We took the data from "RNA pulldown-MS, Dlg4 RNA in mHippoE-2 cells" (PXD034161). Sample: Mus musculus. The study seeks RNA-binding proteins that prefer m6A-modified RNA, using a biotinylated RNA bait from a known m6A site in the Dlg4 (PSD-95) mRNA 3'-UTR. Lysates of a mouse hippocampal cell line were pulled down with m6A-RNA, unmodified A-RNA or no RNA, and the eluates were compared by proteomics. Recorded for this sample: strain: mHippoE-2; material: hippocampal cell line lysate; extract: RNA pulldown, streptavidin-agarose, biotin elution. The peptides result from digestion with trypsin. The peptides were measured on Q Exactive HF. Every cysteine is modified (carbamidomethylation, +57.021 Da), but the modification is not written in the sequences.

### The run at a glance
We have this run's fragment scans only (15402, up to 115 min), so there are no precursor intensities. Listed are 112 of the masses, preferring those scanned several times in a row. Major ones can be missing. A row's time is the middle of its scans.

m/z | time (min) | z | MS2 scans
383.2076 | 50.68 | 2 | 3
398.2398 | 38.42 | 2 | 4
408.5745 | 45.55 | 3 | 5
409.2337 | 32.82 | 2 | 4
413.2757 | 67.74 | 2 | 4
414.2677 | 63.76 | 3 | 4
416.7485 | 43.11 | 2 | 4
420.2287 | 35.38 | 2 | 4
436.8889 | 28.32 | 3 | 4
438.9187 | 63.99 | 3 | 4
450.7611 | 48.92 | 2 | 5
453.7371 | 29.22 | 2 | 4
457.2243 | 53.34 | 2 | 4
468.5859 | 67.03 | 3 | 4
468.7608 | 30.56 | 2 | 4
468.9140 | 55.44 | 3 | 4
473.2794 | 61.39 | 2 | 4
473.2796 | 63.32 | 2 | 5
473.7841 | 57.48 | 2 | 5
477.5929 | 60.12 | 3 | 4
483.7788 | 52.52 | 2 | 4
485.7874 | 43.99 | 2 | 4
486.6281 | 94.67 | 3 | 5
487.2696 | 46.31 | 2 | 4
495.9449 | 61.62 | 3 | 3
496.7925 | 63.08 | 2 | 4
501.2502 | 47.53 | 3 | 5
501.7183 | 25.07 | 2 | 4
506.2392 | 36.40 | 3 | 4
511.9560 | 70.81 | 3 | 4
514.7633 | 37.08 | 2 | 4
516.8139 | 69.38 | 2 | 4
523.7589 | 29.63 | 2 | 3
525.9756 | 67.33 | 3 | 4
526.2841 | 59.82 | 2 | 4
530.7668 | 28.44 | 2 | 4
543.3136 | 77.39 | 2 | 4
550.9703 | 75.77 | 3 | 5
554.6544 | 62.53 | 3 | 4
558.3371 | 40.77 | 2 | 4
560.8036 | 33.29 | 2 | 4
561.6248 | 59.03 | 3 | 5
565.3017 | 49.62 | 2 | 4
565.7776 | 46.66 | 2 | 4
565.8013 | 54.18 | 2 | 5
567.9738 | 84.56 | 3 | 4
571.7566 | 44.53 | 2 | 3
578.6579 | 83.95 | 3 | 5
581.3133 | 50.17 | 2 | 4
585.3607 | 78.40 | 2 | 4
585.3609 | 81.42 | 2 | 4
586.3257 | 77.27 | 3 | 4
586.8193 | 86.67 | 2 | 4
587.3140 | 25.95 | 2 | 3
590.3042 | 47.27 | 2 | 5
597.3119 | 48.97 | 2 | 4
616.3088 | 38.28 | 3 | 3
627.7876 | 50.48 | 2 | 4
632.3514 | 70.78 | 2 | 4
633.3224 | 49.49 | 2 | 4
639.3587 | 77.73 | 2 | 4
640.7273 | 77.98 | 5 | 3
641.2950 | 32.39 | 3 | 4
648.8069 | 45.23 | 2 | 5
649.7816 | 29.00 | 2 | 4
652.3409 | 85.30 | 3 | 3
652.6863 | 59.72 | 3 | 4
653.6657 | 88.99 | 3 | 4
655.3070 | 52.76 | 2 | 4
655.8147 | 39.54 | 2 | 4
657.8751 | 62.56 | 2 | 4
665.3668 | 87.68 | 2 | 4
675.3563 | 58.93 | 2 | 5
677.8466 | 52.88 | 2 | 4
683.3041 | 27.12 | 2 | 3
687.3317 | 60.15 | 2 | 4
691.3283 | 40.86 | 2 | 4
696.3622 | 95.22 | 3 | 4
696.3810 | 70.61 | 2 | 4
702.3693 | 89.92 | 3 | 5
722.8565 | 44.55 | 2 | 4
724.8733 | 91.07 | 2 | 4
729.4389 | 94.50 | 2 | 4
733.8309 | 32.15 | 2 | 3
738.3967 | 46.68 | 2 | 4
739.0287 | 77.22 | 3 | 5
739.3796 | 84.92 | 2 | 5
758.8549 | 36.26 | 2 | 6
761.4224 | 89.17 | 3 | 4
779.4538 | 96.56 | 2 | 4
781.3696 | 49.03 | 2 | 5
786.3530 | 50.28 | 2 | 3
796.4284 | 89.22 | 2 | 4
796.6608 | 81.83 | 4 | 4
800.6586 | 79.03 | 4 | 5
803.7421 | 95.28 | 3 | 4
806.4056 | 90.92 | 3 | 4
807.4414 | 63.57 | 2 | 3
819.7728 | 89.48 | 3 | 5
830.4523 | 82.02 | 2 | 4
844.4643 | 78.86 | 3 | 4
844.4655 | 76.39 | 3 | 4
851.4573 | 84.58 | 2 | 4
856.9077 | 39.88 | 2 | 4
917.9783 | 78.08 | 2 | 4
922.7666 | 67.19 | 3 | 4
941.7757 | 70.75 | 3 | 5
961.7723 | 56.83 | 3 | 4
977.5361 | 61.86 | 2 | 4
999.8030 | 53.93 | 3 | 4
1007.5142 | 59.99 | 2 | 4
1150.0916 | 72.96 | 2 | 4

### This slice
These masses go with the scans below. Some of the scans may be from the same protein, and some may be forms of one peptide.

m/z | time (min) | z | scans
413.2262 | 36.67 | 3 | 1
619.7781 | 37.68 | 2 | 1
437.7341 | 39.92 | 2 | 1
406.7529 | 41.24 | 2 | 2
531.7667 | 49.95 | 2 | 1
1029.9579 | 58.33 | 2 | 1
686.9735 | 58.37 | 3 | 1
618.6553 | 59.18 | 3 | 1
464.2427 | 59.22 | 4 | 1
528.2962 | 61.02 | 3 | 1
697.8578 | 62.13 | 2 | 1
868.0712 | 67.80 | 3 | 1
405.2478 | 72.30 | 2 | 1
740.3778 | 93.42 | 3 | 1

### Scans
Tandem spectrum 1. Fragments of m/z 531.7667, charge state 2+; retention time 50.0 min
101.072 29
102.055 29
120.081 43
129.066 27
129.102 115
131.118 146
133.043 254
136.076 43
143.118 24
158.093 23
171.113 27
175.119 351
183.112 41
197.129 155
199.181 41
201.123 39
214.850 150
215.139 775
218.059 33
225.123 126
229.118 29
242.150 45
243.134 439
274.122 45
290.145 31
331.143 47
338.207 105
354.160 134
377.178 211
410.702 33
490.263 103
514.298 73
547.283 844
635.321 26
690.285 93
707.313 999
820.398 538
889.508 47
Top candidate: ELLCGLSDR 0.99
Protein: Striated muscle-specific serine/threonine-protein kinase (Speg, Q62407)
Peak annotations:
175.119	y1
290.145	y2
377.178	y3
490.263	y4
547.283	y5
707.313	y6
354.160	y6^2
820.398	y7
410.702	y7^2
243.134	b2
158.093	y1-NH3
690.285	y6-NH3
225.123	b2-H2O
338.207	b3-H2O
102.055	a1
215.139	a2
143.118	int(GL-CO)
171.113	int(GL)
183.112	int(LS-H2O)
201.123	int(LS)
218.059	int(CG)
274.122	int(LC)
331.143	int(LCG)
133.043	Imm-C(cam)

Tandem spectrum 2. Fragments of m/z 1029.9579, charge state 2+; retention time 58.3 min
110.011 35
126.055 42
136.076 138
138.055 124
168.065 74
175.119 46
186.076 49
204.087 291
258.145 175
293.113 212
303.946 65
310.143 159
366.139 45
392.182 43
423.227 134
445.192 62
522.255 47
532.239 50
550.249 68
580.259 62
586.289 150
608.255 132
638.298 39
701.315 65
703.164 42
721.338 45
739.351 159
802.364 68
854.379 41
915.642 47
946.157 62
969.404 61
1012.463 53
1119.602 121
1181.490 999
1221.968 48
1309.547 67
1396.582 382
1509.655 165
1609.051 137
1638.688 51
Top candidate: TGVYELSQPDDDQYCLR 0.99
Protein: Striated muscle-specific serine/threonine-protein kinase (Speg, Q62407)
Peak annotations:
175.119	y1
739.351	y5
854.379	y6
969.404	y7
1181.490	y9
1309.547	y10
1396.582	y11
1509.655	y12
1638.688	y13
258.145	b3
550.249	b5
532.239	b5-H2O
522.255	a5
293.113	int(YE)
392.182	int(VYE)
136.076	Imm-Y

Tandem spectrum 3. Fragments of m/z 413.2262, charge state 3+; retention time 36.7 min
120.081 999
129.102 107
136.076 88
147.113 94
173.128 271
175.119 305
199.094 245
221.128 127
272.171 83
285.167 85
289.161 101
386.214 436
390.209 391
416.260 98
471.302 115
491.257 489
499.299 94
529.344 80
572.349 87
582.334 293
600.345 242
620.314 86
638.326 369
Top candidate: RQTLTFTTNR 0.99
Protein: Striated muscle-specific serine/threonine-protein kinase (Speg, Q62407)
Peak annotations:
175.119	y1
289.161	y2
390.209	y3
491.257	y4
638.326	y5
285.167	b2
386.214	b3
499.299	b4
600.345	b5
620.314	y5-H2O
582.334	b5-H2O
471.302	a4
572.349	a5
120.081	Imm-F

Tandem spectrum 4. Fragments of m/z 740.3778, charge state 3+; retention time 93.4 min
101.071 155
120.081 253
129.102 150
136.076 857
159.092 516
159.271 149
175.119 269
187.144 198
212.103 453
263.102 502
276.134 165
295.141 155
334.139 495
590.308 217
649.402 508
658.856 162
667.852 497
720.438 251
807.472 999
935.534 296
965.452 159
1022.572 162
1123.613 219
Top candidate: FDAFQLYPNTSQSATLFLR 0.99
Protein: Striated muscle-specific serine/threonine-protein kinase (Speg, Q62407)
Peak annotations:
175.119	y1
649.402	y5
720.438	y6
807.472	y7
935.534	y8
1022.572	y9
1123.613	y10
667.852	y12^2
263.102	b2
334.139	b3
658.856	y12-H2O^2
212.103	int(PN)
276.134	int(FQ)
101.071	Imm-Q
120.081	Imm-F
136.076	Imm-Y

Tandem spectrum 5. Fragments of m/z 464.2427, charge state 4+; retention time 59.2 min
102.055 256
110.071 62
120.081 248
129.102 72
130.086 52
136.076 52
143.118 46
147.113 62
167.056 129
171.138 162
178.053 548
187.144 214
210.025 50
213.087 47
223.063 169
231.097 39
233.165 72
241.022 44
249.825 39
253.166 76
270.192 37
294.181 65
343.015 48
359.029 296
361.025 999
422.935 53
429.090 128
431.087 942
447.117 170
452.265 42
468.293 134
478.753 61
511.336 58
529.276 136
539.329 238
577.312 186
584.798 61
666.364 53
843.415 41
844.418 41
Top candidate: LRPTAEETLEHPWFK 0.99
Protein: Striated muscle-specific serine/threonine-protein kinase (Speg, Q62407)
Peak annotations:
147.113	y1
294.181	y2
577.312	y4
843.415	y6
478.753	y7^2
529.276	y8^2
270.192	b2
468.293	b4
539.329	b5
129.102	y1-H2O
130.086	y1-NH3
584.798	y9-H2O^2
253.166	b2-NH3
511.336	a5
102.055	Imm-E
110.071	Imm-H
120.081	Imm-F
844.418	y6 M+1

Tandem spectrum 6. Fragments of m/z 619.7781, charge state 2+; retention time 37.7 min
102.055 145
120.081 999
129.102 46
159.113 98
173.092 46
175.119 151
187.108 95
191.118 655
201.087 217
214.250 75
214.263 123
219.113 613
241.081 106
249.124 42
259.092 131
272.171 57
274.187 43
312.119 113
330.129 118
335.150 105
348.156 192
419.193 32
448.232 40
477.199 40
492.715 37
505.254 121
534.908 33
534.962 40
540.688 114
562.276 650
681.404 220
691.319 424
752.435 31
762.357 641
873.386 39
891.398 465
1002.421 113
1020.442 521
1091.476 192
Top candidate: FAEEAEGGLCR 0.99
Protein: Striated muscle-specific serine/threonine-protein kinase (Speg, Q62407)
Peak annotations:
175.119	y1
335.150	y2
448.232	y3
505.254	y4
562.276	y5
691.319	y6
762.357	y7
891.398	y8
1020.442	y9
1091.476	y10
219.113	b2
348.156	b3
477.199	b4
873.386	y8-H2O
191.118	a2
173.092	int(AE-CO)
201.087	int(AE)
241.081	int(EE-H2O)
259.092	int(EE)
312.119	int(AEE-H2O)
330.129	int(AEE)
102.055	Imm-E
120.081	Imm-F

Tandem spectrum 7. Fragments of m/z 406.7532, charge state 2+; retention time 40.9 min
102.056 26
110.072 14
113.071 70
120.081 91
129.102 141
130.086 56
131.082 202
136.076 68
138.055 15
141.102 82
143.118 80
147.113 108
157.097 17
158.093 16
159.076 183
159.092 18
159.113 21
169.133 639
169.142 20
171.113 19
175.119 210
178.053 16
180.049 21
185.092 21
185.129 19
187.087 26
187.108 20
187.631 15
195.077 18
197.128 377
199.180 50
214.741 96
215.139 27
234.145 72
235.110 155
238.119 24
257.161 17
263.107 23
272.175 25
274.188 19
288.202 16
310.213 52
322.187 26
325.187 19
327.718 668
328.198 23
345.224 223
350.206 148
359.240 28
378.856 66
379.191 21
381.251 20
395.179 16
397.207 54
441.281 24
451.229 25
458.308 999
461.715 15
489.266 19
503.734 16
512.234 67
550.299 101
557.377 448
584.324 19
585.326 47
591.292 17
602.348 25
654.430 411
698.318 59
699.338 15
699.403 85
Top candidate: ASPVLAVR 0.99
Protein: Striated muscle-specific serine/threonine-protein kinase (Speg, Q62407)
Peak annotations:
175.119	y1
274.188	y2
345.224	y3
458.308	y4
557.377	y5
654.430	y6
327.718	y6^2
159.076	b2
158.093	y1-NH3
257.161	y2-NH3
328.198	y3-NH3
441.281	y4-NH3
238.119	b3-H2O
131.082	a2
143.118	int(AV-CO)
157.097	int(SP-CO)
169.133	int(PV-CO)
171.113	int(AV)
185.092	int(SP)
185.129	int(LA)
197.128	int(PV)
310.213	int(PVL)
381.251	int(PVLA)

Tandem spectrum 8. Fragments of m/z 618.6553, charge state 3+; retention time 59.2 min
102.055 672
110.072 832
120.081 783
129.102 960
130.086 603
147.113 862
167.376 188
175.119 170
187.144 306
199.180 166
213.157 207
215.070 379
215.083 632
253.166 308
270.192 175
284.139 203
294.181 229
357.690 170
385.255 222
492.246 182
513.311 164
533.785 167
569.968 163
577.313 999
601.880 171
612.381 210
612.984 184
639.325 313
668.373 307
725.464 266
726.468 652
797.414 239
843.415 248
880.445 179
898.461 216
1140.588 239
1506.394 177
Same neutral mass as scan 5, at another charge and at about the same time. Shared peaks include scan 5's b2, y1, y2, y4 and y6.
Top candidate: LRPTAEETLEHPWFK 0.99
Protein: Striated muscle-specific serine/threonine-protein kinase (Speg, Q62407)
Peak annotations:
147.113	y1
294.181	y2
577.313	y4
357.690	y5^2
843.415	y6
270.192	b2
668.373	b6
797.414	b7
898.461	b8
1140.588	b10
639.325	b11^2
129.102	y1-H2O
130.086	y1-NH3
253.166	b2-NH3
175.119	b3-H2O^2
880.445	b8-H2O
612.984	prec-NH3^3
284.139	int(PW)
102.055	Imm-E
110.072	Imm-H
120.081	Imm-F
Apparently also in the isolation window: EPSPVLVQPLR/2 at m/z 617.86, with y3 385.255, y4 513.311, y5 612.381, y6 725.464

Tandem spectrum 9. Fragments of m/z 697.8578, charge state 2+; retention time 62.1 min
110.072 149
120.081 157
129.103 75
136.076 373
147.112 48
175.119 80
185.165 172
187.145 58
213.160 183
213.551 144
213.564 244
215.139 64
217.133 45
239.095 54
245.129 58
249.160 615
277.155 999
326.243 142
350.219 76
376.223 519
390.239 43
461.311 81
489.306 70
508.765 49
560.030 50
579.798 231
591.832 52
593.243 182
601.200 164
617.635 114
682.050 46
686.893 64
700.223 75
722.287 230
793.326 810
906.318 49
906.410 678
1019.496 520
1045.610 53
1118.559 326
Top candidate: YLVLIAESCGNR 0.99
Protein: Striated muscle-specific serine/threonine-protein kinase (Speg, Q62407)
Peak annotations:
175.119	y1
593.243	y5
722.287	y6
793.326	y7
906.410	y8
1019.496	y9
1118.559	y10
277.155	b2
376.223	b3
489.306	b4
249.160	a2
461.311	a4
185.165	int(LV-CO)
213.160	int(LV)
326.243	int(LVL)
136.076	Imm-Y

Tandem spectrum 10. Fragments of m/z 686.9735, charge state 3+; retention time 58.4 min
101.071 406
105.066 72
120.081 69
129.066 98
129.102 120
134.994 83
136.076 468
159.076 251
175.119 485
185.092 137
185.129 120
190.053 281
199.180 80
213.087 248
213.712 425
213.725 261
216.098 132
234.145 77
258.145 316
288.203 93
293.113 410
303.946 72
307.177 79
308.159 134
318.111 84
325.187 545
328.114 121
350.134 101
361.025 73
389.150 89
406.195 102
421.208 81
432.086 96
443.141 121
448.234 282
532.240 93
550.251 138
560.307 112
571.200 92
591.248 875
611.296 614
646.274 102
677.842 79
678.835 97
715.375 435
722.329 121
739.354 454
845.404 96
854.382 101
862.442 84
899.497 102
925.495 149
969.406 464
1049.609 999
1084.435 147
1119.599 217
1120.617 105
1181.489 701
The same neutral mass as scan 2, in a different charge state and at about the same time. Shared peaks include that scan's b3, b5, y1, y5, y6, y7 and y9.
Top candidate: TGVYELSQPDDDQYCLR 0.99
Protein: Striated muscle-specific serine/threonine-protein kinase (Speg, Q62407)
Peak annotations:
175.119	y1
288.203	y2
448.234	y3
611.296	y4
739.354	y5
854.382	y6
969.406	y7
1084.435	y8
1181.489	y9
591.248	y9^2
159.076	b2
258.145	b3
421.208	b4
550.251	b5
722.329	y5-NH3
646.274	y10-H2O^2
532.240	b5-H2O
185.092	int(PD-CO)
213.087	int(PD)
216.098	int(SQ)
293.113	int(YE)
328.114	int(PDD)
406.195	int(YEL)
443.141	int(PDDD)
571.200	int(PDDDQ)
101.071	Imm-Q
136.076	Imm-Y

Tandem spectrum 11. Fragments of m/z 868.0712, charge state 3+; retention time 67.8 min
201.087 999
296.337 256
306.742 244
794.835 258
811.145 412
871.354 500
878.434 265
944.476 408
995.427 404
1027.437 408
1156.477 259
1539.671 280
Top candidate: AELSVLSAQTAM[+15.9949]EVEGVGEDEEHR 0.60
Protein: Striated muscle-specific serine/threonine-protein kinase (Speg, Q62407), if the peptide is right
Peak annotations:
871.354	y7
1027.437	y9
1156.477	y10
995.427	y18^2
201.087	b2

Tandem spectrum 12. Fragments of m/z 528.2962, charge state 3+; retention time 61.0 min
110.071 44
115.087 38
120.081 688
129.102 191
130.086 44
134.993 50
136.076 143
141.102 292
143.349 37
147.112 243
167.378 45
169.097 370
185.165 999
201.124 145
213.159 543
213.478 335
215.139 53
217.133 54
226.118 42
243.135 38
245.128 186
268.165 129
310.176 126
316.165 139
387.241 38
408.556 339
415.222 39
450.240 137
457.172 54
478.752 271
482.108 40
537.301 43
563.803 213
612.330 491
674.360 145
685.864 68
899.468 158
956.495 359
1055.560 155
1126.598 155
Top candidate: LVFPAVGPQHAGVYK 0.99
Protein: Striated muscle-specific serine/threonine-protein kinase (Speg, Q62407)
Peak annotations:
147.112	y1
310.176	y2
537.301	y5
674.360	y6
899.468	y8
450.240	y8^2
956.495	y9
478.752	y9^2
1055.560	y10
1126.598	y11
563.803	y11^2
612.330	y12^2
408.556	y12^3
685.864	y13^2
213.159	b2
129.102	y1-H2O
130.086	y1-NH3
185.165	a2
141.102	int(PA-CO)
169.097	int(PA)
217.133	int(FP-CO)
226.118	int(PQ)
245.128	int(FP)
268.165	int(PAV)
316.165	int(FPA)
110.071	Imm-H
120.081	Imm-F
136.076	Imm-Y

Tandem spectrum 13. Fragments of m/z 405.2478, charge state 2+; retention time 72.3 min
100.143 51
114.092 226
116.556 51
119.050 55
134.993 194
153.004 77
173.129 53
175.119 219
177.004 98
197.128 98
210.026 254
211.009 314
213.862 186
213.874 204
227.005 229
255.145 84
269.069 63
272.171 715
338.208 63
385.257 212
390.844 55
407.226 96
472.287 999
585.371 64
Top candidate: [-17.0265]-QLLSIPR 0.99
Protein: Striated muscle-specific serine/threonine-protein kinase (Speg, Q62407) (or a close relative)
Peak annotations:
175.119	y1
272.171	y2
385.257	y3
472.287	y4
585.371	y5
338.208	b3
255.145	y2-NH3
407.226	b4-H2O
197.128	a2

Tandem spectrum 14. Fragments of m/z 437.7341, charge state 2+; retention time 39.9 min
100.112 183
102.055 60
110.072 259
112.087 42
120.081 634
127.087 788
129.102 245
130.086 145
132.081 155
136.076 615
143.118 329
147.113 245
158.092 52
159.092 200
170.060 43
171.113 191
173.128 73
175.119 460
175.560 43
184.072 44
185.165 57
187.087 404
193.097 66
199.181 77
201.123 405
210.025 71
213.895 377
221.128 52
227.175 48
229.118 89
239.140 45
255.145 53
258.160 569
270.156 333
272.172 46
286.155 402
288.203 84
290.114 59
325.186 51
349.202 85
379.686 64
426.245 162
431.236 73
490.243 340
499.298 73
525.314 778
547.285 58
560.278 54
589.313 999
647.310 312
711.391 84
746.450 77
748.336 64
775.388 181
Top candidate: VWVAM[+15.9949]PR 0.99
Protein: Striated muscle-specific serine/threonine-protein kinase (Speg, Q62407)
Peak annotations:
175.119	y1
272.172	y2
490.243	y4
589.313	y5
775.388	y6
286.155	b2
158.092	y1-NH3
255.145	y2-NH3
426.245	y4-CH4SO
525.314	y5-CH4SO
711.391	y6-CH4SO
379.686	y6-NH3^2
258.160	a2
112.087	Imm-R-NH3
159.092	Imm-W

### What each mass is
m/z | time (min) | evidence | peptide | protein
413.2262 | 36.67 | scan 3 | RQTLTFTTNR | Speg
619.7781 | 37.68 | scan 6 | FAEEAEGGLCR | Speg
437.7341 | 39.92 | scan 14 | VWVAM[+15.9949]PR | Speg
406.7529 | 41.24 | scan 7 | ASPVLAVR | Speg
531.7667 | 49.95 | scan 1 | ELLCGLSDR | Speg
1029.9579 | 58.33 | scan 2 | TGVYELSQPDDDQYCLR | Speg
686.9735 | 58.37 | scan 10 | TGVYELSQPDDDQYCLR | Speg
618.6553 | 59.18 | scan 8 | LRPTAEETLEHPWFK | Speg
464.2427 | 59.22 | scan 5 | LRPTAEETLEHPWFK | Speg
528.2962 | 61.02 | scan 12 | LVFPAVGPQHAGVYK | Speg
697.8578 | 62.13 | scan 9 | YLVLIAESCGNR | Speg
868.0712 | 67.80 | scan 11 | AELSVLSAQTAM[+15.9949]EVEGVGEDEEHR (uncertain) | Speg, if the peptide is right
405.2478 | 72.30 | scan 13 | [-17.0265]-QLLSIPR | Speg (or a close relative)
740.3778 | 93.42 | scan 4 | FDAFQLYPNTSQSATLFLR | Speg

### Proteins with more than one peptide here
- Scans 1, 2, 3, 4, 5, 6, 7, 8, 9, 10, 12, 13 and 14: 11 peptides of Striated muscle-specific serine/threonine-protein kinase (Speg, Q62407). These scans cover residues 921-931, 1250-1264, 1439-1455, 1846-1860, 1909-1915, 2450-2457, 2643-2649, 3029-3049, 3173-3191 and 3223-3232 of its 3262 residues. 1 of the peptides could also come from a close relative. Scan 11 may belong here too.